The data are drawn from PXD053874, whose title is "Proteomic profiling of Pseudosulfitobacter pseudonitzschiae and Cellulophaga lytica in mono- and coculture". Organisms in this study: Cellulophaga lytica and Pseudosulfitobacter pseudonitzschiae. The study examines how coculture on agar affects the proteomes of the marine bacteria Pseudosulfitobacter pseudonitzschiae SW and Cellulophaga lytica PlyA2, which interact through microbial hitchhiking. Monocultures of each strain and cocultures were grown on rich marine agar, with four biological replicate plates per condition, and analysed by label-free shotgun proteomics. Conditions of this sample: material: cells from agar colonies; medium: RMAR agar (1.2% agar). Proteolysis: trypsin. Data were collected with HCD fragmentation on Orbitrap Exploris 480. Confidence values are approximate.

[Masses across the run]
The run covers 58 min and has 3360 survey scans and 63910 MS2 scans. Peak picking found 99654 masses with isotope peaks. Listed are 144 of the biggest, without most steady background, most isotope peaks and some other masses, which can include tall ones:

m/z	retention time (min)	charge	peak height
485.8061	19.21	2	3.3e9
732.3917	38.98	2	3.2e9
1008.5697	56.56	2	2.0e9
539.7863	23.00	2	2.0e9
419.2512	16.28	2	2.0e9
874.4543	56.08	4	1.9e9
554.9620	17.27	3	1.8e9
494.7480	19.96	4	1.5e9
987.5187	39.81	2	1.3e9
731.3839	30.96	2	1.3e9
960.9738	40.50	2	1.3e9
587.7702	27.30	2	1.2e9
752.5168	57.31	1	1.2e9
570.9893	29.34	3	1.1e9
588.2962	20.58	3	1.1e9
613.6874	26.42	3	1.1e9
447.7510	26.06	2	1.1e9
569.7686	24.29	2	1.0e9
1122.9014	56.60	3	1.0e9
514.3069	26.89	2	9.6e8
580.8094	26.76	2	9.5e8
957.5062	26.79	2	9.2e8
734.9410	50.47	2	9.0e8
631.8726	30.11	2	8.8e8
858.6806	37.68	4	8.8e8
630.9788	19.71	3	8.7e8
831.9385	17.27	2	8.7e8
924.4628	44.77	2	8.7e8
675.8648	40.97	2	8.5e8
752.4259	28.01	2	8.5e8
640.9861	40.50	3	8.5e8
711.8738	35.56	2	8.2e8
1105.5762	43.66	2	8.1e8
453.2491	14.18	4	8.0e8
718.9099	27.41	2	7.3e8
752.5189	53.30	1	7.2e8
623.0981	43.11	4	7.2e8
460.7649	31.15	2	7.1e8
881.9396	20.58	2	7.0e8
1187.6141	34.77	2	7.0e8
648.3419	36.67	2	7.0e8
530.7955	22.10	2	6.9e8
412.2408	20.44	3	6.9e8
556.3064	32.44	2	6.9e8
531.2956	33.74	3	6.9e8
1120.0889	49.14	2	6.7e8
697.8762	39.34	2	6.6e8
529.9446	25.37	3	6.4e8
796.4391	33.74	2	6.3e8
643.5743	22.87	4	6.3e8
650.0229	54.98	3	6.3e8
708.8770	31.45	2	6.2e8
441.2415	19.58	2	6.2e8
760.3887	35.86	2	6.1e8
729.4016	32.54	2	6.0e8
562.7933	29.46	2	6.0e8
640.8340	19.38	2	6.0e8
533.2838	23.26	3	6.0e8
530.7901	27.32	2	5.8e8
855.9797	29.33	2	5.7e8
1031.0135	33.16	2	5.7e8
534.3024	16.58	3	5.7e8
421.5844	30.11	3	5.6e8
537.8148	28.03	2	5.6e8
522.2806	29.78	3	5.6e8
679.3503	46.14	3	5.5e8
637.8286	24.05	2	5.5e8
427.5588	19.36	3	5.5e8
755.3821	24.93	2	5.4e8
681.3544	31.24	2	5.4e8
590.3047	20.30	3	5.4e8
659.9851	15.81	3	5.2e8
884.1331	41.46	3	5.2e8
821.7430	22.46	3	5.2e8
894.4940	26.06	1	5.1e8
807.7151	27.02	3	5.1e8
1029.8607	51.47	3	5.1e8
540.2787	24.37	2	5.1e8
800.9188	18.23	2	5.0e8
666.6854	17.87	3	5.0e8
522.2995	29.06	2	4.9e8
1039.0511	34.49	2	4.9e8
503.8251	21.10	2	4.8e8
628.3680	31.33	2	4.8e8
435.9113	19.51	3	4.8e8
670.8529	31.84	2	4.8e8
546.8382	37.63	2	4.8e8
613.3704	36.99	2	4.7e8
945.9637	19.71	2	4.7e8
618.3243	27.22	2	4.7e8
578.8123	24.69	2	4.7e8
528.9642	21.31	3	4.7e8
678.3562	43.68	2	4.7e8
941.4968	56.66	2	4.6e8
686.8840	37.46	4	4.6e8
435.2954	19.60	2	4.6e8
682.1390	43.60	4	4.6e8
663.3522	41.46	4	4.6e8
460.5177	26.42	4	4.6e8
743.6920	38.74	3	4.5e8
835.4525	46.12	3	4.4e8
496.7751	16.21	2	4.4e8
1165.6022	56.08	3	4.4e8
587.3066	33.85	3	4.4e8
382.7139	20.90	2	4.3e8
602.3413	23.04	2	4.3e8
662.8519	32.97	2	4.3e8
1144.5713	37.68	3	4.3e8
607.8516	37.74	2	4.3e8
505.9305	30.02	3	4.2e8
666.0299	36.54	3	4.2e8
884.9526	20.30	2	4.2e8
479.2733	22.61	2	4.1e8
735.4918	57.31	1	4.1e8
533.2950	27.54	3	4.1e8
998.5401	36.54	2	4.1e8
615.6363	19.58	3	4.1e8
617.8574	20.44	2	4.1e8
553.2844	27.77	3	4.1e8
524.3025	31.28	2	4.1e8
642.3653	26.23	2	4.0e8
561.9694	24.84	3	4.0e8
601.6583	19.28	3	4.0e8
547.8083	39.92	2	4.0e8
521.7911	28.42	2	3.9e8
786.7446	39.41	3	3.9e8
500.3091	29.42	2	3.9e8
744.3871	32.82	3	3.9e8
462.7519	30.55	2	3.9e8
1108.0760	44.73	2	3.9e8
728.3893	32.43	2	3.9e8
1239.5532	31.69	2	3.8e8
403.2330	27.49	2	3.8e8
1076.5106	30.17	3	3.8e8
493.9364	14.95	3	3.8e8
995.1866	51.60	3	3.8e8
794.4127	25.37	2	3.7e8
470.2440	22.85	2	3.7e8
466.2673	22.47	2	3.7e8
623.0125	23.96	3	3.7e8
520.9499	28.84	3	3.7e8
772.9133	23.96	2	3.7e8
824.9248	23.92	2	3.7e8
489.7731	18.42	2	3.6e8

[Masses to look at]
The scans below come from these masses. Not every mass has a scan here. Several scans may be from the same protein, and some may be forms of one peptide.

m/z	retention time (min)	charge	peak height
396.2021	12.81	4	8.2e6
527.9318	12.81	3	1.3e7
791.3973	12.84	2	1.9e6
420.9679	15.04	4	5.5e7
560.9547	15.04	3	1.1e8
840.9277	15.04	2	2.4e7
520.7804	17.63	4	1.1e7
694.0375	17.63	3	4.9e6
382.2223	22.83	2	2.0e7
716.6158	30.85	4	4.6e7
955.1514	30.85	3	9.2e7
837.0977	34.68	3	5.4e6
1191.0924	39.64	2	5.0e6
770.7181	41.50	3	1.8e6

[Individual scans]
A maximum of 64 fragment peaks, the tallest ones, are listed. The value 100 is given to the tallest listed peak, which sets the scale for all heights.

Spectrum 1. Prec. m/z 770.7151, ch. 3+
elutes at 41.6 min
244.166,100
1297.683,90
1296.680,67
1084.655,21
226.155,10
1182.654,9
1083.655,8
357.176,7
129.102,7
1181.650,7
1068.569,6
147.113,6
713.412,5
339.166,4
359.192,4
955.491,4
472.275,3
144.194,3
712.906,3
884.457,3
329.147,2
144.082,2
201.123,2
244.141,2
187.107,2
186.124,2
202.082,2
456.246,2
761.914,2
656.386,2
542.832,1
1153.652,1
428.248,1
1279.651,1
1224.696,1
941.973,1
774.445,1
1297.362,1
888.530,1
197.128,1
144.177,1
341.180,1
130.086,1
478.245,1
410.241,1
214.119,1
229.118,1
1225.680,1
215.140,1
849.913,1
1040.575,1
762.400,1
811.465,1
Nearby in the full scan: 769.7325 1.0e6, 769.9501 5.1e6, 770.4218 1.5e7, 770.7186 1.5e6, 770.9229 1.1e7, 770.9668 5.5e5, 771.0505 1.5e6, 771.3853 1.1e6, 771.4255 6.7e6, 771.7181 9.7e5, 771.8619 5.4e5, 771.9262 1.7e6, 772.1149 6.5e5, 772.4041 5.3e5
Fragment matches: 129.102 y1-18; 130.086 y1-17; 147.113 y1; 187.107 a2; 329.147 b3; 849.913 y16^2; 941.973 y18^2
First choice: DVNVALSNTFGFGGHNACVIFK
How sure: tentative, 60%
From: 3-oxoacyl-[acyl-carrier-protein] synthase 2 (Celly_1253, F0RGQ2), if the peptide is right

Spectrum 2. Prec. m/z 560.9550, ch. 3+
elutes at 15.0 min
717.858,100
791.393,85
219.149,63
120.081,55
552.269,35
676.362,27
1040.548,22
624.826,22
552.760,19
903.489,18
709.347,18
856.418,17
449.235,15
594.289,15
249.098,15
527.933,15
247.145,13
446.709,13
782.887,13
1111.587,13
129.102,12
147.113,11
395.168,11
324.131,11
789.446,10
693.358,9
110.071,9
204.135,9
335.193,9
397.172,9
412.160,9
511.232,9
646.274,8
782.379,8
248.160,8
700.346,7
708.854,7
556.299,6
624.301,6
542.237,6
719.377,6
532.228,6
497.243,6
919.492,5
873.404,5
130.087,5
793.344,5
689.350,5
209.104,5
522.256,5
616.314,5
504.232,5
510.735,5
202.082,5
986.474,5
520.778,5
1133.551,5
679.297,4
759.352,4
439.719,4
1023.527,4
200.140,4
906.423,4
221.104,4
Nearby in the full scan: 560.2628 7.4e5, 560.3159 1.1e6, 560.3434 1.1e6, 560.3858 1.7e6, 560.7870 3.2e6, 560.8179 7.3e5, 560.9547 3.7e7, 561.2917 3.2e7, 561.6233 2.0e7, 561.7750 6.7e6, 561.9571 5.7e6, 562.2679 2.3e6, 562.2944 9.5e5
Fragment matches: 110.071 imm H; 120.081 imm F; 129.102 y1-18; 130.087 y1-17; 147.113 y1; 202.082 int. NS; 209.104 int. HA; 219.149 a2; 247.145 b2; 248.160 y2; 324.131 int. GEH; 335.193 y3; 395.168 int. GEHA; 446.709 b8^2; 449.235 y4; 520.778 y9^2; 527.933 y14^3; 556.299 y10^2; 616.314 y11-17^2; 624.826 y11^2; 676.362 y6; 689.350 y12^2; 708.854 y13-18^2; 709.347 y13-17^2; 717.858 y13^2; 782.887 y14-17^2; 789.446 y7; 791.393 y14^2; 903.489 y8; 1023.527 y9-17; 1040.548 y9; 1111.587 y10
First choice: VFGEHAHNININSTK
How sure: confident, 99%
From: 3-oxoacyl-[acyl-carrier-protein] synthase 2 (Celly_1253, F0RGQ2)

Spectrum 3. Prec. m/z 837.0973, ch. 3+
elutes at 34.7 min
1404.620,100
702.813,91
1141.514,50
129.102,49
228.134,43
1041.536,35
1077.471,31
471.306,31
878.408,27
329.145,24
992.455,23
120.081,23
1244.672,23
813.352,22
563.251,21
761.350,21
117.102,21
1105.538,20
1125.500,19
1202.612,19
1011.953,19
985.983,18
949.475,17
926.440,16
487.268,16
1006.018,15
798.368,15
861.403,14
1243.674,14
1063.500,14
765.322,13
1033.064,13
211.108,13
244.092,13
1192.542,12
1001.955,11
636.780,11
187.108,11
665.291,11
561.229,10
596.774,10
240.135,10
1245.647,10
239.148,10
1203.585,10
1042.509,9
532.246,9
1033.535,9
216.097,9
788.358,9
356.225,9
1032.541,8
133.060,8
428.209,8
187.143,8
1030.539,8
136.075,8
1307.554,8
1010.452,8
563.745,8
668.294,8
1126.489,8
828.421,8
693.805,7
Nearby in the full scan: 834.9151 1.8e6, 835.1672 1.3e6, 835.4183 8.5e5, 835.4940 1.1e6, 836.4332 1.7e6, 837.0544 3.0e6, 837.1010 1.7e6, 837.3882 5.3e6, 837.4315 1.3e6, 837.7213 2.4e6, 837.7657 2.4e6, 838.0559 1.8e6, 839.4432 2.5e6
Fragment matches: 120.081 imm F; 129.102 y1-18; 187.108 a2; 329.145 b3; 428.209 b4; 949.475 y17^2; 1006.018 y18^2; 1032.541 y19-18^2; 1041.536 y19^2; 1244.672 y11
First choice: DVNVALSNTFGFGGHNAC[+71.0371]VIFKK
How sure: tentative, 60%
From: 3-oxoacyl-[acyl-carrier-protein] synthase 2 (Celly_1253, F0RGQ2), if the peptide is right

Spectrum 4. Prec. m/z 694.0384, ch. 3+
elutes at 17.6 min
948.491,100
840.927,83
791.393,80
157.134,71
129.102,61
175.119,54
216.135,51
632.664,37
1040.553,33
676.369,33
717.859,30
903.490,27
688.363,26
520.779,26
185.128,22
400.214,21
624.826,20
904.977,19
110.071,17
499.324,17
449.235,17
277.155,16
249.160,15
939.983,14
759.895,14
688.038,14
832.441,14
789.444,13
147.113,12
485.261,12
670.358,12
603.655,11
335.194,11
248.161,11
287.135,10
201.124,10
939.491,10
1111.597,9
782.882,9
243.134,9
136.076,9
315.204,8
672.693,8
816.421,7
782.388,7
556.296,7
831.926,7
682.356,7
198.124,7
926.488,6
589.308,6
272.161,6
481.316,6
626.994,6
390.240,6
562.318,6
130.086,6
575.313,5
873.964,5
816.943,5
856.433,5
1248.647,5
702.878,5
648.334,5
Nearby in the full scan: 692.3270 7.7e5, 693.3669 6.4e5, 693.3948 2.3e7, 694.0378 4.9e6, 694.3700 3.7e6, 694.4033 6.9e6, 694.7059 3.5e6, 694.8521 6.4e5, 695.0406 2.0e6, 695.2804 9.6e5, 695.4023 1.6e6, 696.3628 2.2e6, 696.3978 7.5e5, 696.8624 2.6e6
Against scan 2, the neutral mass is about 399.25 Da heavier. The peaks in common include that scan's y6, y7, y8, y10, y10^2, y11^2, y13^2 and y14^2.
Fragment matches: 110.071 imm H; 129.102 y1-18; 130.086 y1-17; 147.113 y1; 157.134 a2; 185.128 b2; 198.124 int. SK-18; 201.124 int. IS; 216.135 int. SK; 248.161 y2; 272.161 b3; 315.204 int. SKV; 335.194 y3; 449.235 y4; 481.316 b5-18; 485.261 b9^2; 499.324 b5; 520.779 b10^2; 556.296 y10^2; 562.318 y5; 589.308 b11^2; 603.655 y16^3; 624.826 y11^2; 632.664 y17^3; 670.358 y18^3; 676.369 y6; 688.038 parent-18^3; 688.363 parent-17^3; 702.878 b13^2; 717.859 y13^2; 759.895 b14^2; 782.388 y14-18^2; 782.882 y14-17^2; 789.444 y7; 791.393 y14^2; 831.926 y15-18^2; 840.927 y15^2; 903.490 y8; 904.977 y16^2; 939.491 y17-18^2; 939.983 y17-17^2; 948.491 y17^2; 1040.553 b10; 1111.597 y10; 1248.647 y11
First choice: AISKVFGEHAHNININSTK
How sure: confident, 99%
From: 3-oxoacyl-[acyl-carrier-protein] synthase 2 (Celly_1253, F0RGQ2)

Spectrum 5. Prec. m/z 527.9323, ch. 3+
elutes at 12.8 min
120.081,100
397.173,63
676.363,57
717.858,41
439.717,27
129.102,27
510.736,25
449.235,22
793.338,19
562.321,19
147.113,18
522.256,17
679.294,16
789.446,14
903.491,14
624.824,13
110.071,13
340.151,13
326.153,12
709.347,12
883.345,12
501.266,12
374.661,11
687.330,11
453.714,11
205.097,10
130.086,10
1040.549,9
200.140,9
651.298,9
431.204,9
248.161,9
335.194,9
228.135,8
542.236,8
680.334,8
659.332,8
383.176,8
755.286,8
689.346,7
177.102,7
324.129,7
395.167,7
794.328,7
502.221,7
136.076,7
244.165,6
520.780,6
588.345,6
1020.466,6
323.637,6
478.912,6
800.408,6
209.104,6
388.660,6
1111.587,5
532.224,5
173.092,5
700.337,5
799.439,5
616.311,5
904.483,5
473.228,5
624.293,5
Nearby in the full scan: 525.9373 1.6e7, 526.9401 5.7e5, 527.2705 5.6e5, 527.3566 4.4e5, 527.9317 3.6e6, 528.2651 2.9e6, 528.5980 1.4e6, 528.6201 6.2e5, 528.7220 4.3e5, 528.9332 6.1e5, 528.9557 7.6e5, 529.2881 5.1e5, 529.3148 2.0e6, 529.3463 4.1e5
Against scan 2, the neutral mass is about 99.07 Da lighter. The peaks in common include that scan's y7, y8, y9, y9^2, y10, y11^2, y12^2 and y13^2. Shifted by that mass, divided by the ion's charge: scan 2's b8^2 to 397.173 (b7^2 here).
Fragment matches: 110.071 imm H; 120.081 imm F; 129.102 y1-18; 130.086 y1-17; 147.113 y1; 177.102 a2; 200.140 int. NI-28; 205.097 b2; 209.104 int. HA; 228.135 int. NI; 248.161 y2; 324.129 int. GEH; 335.194 y3; 340.151 b6^2; 388.660 b7-17^2; 395.167 int. GEHA; 397.173 b7^2; 449.235 y4; 453.714 b8^2; 502.221 b9-17^2; 510.736 b9^2; 520.780 y9^2; 522.256 parent-17^3; 542.236 b5; 562.321 y5; 616.311 y11-17^2; 624.824 y11^2; 651.298 a6; 659.332 y6-17; 676.363 y6; 679.294 b6; 689.346 y12^2; 717.858 y13^2; 789.446 y7; 793.338 b7; 903.491 y8; 1020.466 b9; 1040.549 y9; 1111.587 y10
First choice: FGEHAHNININSTK
How sure: confident, 99%
From: 3-oxoacyl-[acyl-carrier-protein] synthase 2 (Celly_1253, F0RGQ2)

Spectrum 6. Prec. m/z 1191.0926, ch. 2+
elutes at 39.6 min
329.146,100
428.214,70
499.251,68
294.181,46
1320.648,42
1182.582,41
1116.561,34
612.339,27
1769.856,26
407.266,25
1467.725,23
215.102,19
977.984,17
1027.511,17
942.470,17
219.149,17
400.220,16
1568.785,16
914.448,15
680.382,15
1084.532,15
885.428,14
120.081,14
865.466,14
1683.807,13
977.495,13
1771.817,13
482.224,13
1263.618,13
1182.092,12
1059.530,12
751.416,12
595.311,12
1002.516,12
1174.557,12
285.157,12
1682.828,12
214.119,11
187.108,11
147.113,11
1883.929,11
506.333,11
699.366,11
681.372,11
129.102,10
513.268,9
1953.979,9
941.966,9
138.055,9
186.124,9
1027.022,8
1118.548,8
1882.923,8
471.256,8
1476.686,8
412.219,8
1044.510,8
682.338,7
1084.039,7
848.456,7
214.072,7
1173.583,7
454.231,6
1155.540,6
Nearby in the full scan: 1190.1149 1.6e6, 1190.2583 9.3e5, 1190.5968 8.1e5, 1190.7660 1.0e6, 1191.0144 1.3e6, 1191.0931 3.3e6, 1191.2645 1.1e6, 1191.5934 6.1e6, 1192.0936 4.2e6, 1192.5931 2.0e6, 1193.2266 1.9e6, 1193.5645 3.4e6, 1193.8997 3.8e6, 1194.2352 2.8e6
Fragment matches: 120.081 imm F; 129.102 y1-18; 147.113 y1; 186.124 int. VN-28; 187.108 a2; 214.119 int. VN; 215.102 b2; 285.157 int. NVA; 294.181 y2; 329.146 b3; 400.220 a4; 407.266 y3; 428.214 b4; 471.256 a5; 482.224 b5-17; 499.251 b5; 506.333 y4; 595.311 b6-17; 612.339 b6; 680.382 y5; 682.338 b7-17; 699.366 b7; 751.416 y6; 865.466 y7; 885.428 y16^2; 914.448 b9; 941.966 y17^2; 942.470 y17^2 13C; 977.495 y18^2; 1002.516 y8; 1027.022 y19^2; 1044.510 b20^2; 1059.530 y9; 1084.039 y20^2; 1084.532 y20^2 13C; 1116.561 y10; 1118.548 b11; 1182.092 parent-18^2; 1182.582 parent-17^2; 1263.618 y11; 1320.648 y12; 1467.725 y13; 1568.785 y14; 1682.828 y15; 1683.807 b17-18; 1769.856 y16; 1882.923 y17; 1883.929 y17 13C; 1953.979 y18
First choice: DVNVALSNTFGFGGHNAC[+71.0371]VIFK
How sure: fairly confident, 90%
From: 3-oxoacyl-[acyl-carrier-protein] synthase 2 (Celly_1253, F0RGQ2)

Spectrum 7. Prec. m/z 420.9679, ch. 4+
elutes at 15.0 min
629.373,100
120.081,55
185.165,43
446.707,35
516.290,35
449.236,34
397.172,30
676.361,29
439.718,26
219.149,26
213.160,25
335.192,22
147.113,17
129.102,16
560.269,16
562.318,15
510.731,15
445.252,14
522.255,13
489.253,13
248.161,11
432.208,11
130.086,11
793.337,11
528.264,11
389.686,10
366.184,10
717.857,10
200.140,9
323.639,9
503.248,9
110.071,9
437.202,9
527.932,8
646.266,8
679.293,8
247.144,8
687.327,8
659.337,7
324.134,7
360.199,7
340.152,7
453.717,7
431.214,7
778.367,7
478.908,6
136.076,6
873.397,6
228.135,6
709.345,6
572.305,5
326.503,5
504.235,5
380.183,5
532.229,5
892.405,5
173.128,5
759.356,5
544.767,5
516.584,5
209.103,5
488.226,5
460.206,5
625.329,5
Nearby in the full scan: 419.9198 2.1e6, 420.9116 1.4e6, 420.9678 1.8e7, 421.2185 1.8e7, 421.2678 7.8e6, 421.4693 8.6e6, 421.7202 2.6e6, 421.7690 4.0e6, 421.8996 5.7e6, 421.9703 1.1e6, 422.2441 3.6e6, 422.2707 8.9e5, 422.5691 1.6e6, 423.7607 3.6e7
The same neutral mass as scan 2, in a different charge state and at about the same time. The peaks in common include that scan's b8^2, y1, y2, y3, y4, y6, y13^2 and y14^3.
Fragment matches: 110.071 imm H; 120.081 imm F; 129.102 y1-18; 130.086 y1-17; 147.113 y1; 200.140 int. NI-28; 209.103 int. HA; 219.149 a2; 228.135 int. NI; 247.144 b2; 248.161 y2; 335.192 y3; 389.686 b7^2; 432.208 y4-17; 446.707 b8^2; 449.236 y4; 460.206 int. HAHN; 478.908 y13^3; 503.248 b9^2; 527.932 y14^3; 528.264 y14^3 13C; 560.269 b10^2; 562.318 y5; 659.337 y6-17; 676.361 y6; 709.345 y13-17^2; 717.857 y13^2; 759.356 b14-17^2; 778.367 b7; 892.405 b8
First choice: VFGEHAHNININSTK
How sure: confident, 99%
From: 3-oxoacyl-[acyl-carrier-protein] synthase 2 (Celly_1253, F0RGQ2)

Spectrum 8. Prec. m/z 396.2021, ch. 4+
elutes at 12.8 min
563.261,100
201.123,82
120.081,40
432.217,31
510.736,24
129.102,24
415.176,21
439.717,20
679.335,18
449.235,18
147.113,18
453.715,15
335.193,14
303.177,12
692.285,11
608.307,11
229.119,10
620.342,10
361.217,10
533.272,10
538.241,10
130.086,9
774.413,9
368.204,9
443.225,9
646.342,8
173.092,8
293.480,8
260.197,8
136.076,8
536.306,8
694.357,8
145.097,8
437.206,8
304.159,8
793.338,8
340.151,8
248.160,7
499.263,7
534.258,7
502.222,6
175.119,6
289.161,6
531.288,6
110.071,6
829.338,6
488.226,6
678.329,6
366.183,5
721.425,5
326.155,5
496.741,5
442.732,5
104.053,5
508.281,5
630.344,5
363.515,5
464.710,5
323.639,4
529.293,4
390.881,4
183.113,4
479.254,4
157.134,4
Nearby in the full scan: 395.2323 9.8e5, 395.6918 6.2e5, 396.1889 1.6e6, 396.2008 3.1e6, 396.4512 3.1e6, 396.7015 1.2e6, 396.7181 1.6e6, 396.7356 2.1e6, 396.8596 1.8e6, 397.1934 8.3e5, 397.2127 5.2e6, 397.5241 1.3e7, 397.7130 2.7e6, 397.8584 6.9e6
Same neutral mass as scan 5, in a different charge state and at about the same time. Shared peaks include that scan's b6^2, b7, b8^2, b9^2, y1, y2, y3 and y4.
Fragment matches: 110.071 imm H; 120.081 imm F; 129.102 y1-18; 130.086 y1-17; 147.113 y1; 248.160 y2; 335.193 y3; 340.151 b6^2; 449.235 y4; 453.715 b8^2; 502.222 b9-17^2; 510.736 b9^2; 793.338 b7
First choice: FGEHAHNININSTK
How sure: confident, 99%
From: 3-oxoacyl-[acyl-carrier-protein] synthase 2 (Celly_1253, F0RGQ2)

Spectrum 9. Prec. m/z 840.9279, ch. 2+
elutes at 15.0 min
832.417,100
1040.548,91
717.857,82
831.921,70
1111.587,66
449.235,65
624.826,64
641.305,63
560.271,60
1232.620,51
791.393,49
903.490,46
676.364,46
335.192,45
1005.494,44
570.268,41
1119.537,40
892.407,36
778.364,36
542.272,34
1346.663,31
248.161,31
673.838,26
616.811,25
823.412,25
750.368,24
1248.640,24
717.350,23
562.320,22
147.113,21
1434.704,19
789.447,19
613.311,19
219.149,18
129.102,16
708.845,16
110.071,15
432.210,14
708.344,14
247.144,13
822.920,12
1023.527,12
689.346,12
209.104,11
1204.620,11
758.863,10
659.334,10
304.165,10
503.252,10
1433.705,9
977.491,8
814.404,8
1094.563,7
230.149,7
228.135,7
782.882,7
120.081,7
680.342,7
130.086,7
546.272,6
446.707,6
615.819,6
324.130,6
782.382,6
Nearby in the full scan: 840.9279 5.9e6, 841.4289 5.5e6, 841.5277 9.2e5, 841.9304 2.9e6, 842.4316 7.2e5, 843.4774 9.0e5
The same neutral mass as scan 7, at another charge and at about the same time. The peaks in common include scan 7's b10^2, y1, y2, y3, y4, y5, y6 and y13^2.
Fragment matches: 110.071 imm H; 120.081 imm F; 129.102 y1-18; 130.086 y1-17; 147.113 y1; 209.104 int. HA; 219.149 a2; 228.135 int. NI; 230.149 y2-18; 247.144 b2; 248.161 y2; 304.165 b3; 324.130 int. GEH; 335.192 y3; 432.210 y4-17; 446.707 b8^2; 449.235 y4; 503.252 b9^2; 542.272 a5; 560.271 b10^2; 562.320 y5; 570.268 b5; 613.311 a6; 615.819 y11-18^2; 616.811 b11^2; 624.826 y11^2; 641.305 b6; 659.334 y6-17; 673.838 b12^2; 676.364 y6; 680.342 y12-18^2; 689.346 y12^2; 708.344 b13-18^2; 708.845 b13-18^2 13C; 717.350 b13^2; 717.857 y13^2; 750.368 a7; 758.863 b14-18^2; 778.364 b7; 782.382 y14-18^2; 782.882 y14-17^2; 789.447 y7; 791.393 y14^2; 831.921 parent-18^2; 832.417 parent-17^2; 892.407 b8; 903.490 y8; 977.491 a9; 1005.494 b9; 1023.527 y9-17; 1040.548 y9; 1094.563 y10-17; 1111.587 y10; 1119.537 b10; 1204.620 a11; 1232.620 b11; 1248.640 y11; 1346.663 b12; 1433.705 b13; 1434.704 y13
First choice: VFGEHAHNININSTK
How sure: confident, 99%
From: 3-oxoacyl-[acyl-carrier-protein] synthase 2 (Celly_1253, F0RGQ2)

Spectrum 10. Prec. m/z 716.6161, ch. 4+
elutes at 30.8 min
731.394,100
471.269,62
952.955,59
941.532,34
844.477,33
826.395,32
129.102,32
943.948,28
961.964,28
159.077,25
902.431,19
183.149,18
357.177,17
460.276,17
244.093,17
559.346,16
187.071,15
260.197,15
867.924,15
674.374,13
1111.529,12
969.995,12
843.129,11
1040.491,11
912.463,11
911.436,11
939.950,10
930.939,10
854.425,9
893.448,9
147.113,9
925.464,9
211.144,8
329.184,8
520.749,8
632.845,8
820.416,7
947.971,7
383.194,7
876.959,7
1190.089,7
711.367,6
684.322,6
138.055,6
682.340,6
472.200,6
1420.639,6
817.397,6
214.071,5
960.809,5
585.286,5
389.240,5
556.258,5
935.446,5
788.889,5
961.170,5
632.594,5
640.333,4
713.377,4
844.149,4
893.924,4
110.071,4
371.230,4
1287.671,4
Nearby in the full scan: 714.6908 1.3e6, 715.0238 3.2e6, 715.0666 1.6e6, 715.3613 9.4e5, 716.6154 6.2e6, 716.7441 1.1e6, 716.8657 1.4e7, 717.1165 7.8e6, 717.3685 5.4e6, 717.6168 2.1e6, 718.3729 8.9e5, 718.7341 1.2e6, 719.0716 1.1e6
Fragment matches: 110.071 imm H; 129.102 y1-18; 147.113 y1; 159.077 a2; 183.149 int. PL-28; 187.071 b2; 211.144 int. PL; 244.093 b3; 260.197 y2; 329.184 a4; 357.177 b4; 371.230 y3-18; 383.194 int. PLGD; 389.240 y3; 460.276 y4; 471.269 y9^2; 520.749 b10^2; 559.346 y5; 674.374 y6; 711.367 b7; 713.377 y7-18; 731.394 y7; 788.889 b15^2; 817.397 b16^2; 820.416 y16^2; 826.395 b8; 844.477 y8; 867.924 b17^2; 876.959 y17^2; 902.431 b18-18^2; 911.436 b18^2; 925.464 b9; 941.532 y9; 952.955 b19-18^2; 961.964 b19^2; 969.995 y19^2; 1040.491 b10; 1111.529 b11; 1190.089 y23^2; 1287.671 y13
First choice: DAGLKPEDVDAINTHGTSTPLGDVAELK
How sure: confident, 99%
From: 3-oxoacyl-[acyl-carrier-protein] synthase 2 (Celly_1253, F0RGQ2)

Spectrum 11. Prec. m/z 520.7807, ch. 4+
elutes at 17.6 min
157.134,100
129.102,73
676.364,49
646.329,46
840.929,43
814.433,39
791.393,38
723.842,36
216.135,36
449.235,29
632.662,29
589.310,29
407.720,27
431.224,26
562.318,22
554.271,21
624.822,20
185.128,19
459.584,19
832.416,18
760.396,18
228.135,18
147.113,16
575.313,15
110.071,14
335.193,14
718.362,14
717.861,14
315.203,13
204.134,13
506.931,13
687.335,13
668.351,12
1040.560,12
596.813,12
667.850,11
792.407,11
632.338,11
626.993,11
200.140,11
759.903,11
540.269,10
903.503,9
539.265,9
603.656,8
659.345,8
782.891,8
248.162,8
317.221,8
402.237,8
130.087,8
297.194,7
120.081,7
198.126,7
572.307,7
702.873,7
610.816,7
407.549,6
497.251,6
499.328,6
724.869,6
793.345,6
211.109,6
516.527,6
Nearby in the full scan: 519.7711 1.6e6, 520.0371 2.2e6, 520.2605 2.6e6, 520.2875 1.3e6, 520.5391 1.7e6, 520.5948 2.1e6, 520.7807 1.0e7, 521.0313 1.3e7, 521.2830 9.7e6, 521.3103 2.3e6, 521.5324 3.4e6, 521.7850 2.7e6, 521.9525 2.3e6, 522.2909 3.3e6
The same neutral mass as scan 4, at another charge and at about the same time. Recurring here: that scan's y6, y8, y11^2, y13^2, y14^2, y15^2, y16^3 and y17^3.
Fragment matches: 110.071 imm H; 120.081 imm F; 129.102 y1-18; 130.087 y1-17; 147.113 y1; 157.134 a2; 185.128 b2; 198.126 int. SK-18; 200.140 int. NI-28; 216.135 int. SK; 228.135 int. NI; 248.162 y2; 297.194 int. SKV-18; 315.203 int. SKV; 335.193 y3; 407.720 b8-18^2; 431.224 b12^3; 449.235 y4; 499.328 b5; 506.931 b14^3; 516.527 parent-17^4; 562.318 y5; 589.310 b11^2; 603.656 y16^3; 624.822 y11^2; 632.662 y17^3; 646.329 b12^2; 659.345 y6-17; 676.364 y6; 702.873 b13^2; 717.861 y13^2; 718.362 y13^2 13C; 759.903 b14^2; 782.891 y14-17^2; 791.393 y14^2; 814.433 b8-18; 832.416 y15-17^2; 840.929 y15^2; 903.503 y8; 1040.560 b10
First choice: AISKVFGEHAHNININSTK
How sure: confident, 99%
From: 3-oxoacyl-[acyl-carrier-protein] synthase 2 (Celly_1253, F0RGQ2)

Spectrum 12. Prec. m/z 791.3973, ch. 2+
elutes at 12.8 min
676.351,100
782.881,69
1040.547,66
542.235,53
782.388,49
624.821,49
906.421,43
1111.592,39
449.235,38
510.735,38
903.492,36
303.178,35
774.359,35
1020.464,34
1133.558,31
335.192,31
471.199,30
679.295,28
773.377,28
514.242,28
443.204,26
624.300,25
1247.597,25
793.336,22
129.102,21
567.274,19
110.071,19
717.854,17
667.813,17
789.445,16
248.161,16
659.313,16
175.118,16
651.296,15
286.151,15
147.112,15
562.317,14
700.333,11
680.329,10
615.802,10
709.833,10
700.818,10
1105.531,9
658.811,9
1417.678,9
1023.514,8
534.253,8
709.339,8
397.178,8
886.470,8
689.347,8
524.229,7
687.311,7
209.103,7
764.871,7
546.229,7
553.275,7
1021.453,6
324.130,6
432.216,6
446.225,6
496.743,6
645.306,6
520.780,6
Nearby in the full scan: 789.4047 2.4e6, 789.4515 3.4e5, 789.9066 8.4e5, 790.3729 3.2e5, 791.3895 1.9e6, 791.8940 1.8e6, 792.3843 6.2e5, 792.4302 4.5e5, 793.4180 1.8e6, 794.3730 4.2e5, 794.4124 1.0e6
The same neutral mass as scan 8, at another charge and at about the same time. The peaks in common include scan 8's b7, b9^2, y1, y2, y3 and y4.
Fragment matches: 110.071 imm H; 129.102 y1-18; 147.112 y1; 209.103 int. HA; 248.161 y2; 324.130 int. GEH; 335.192 y3; 397.178 b7^2; 432.216 y4-17; 443.204 a4; 449.235 y4; 471.199 b4; 510.735 b9^2; 514.242 a5; 520.780 y9^2; 524.229 b5-18; 542.235 b5; 562.317 y5; 567.274 b10^2; 624.300 b11^2; 624.821 y11^2; 651.296 a6; 658.811 b12-18^2; 667.813 b12^2; 676.351 y6; 679.295 b6; 689.347 y12^2; 709.339 b13-18^2; 709.833 b13-17^2; 717.854 y13^2; 782.388 parent-18^2; 782.881 parent-17^2; 789.445 y7; 793.336 b7; 886.470 y8-17; 903.492 y8; 906.421 b8; 1020.464 b9; 1023.514 y9-17; 1040.547 y9; 1111.592 y10; 1133.558 b10; 1247.597 b11; 1417.678 b13-18
First choice: FGEHAHNININSTK
How sure: confident, 99%
From: 3-oxoacyl-[acyl-carrier-protein] synthase 2 (Celly_1253, F0RGQ2)

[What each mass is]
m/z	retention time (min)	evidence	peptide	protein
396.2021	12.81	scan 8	FGEHAHNININSTK	3-oxoacyl-[acyl-carrier-protein] synthase 2 (F0RGQ2)
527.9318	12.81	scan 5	FGEHAHNININSTK	3-oxoacyl-[acyl-carrier-protein] synthase 2 (F0RGQ2)
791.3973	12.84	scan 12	FGEHAHNININSTK	3-oxoacyl-[acyl-carrier-protein] synthase 2 (F0RGQ2)
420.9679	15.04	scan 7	VFGEHAHNININSTK	3-oxoacyl-[acyl-carrier-protein] synthase 2 (F0RGQ2)
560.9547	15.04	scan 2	VFGEHAHNININSTK	3-oxoacyl-[acyl-carrier-protein] synthase 2 (F0RGQ2)
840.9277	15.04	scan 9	VFGEHAHNININSTK	3-oxoacyl-[acyl-carrier-protein] synthase 2 (F0RGQ2)
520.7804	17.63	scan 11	AISKVFGEHAHNININSTK	3-oxoacyl-[acyl-carrier-protein] synthase 2 (F0RGQ2)
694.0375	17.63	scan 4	AISKVFGEHAHNININSTK	3-oxoacyl-[acyl-carrier-protein] synthase 2 (F0RGQ2)
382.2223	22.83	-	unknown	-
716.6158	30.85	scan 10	DAGLKPEDVDAINTHGTSTPLGDVAELK	3-oxoacyl-[acyl-carrier-protein] synthase 2 (F0RGQ2)
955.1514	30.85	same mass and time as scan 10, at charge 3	DAGLKPEDVDAINTHGTSTPLGDVAELK	3-oxoacyl-[acyl-carrier-protein] synthase 2 (F0RGQ2)
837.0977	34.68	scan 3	DVNVALSNTFGFGGHNAC[+71.0371]VIFKK (uncertain)	3-oxoacyl-[acyl-carrier-protein] synthase 2 (F0RGQ2), if the peptide is right
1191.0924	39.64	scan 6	DVNVALSNTFGFGGHNAC[+71.0371]VIFK	3-oxoacyl-[acyl-carrier-protein] synthase 2 (F0RGQ2)
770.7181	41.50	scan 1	DVNVALSNTFGFGGHNACVIFK (uncertain)	3-oxoacyl-[acyl-carrier-protein] synthase 2 (F0RGQ2), if the peptide is right

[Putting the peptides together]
- Scans 2, 4, 5, 6, 7, 8, 9, 10, 11 and 12: 5 peptides of 3-oxoacyl-[acyl-carrier-protein] synthase 2 (Celly_1253, F0RGQ2). These scans cover residues 291-337 and 392-413 of its 416 residues. Scans 1 and 3 may belong here too.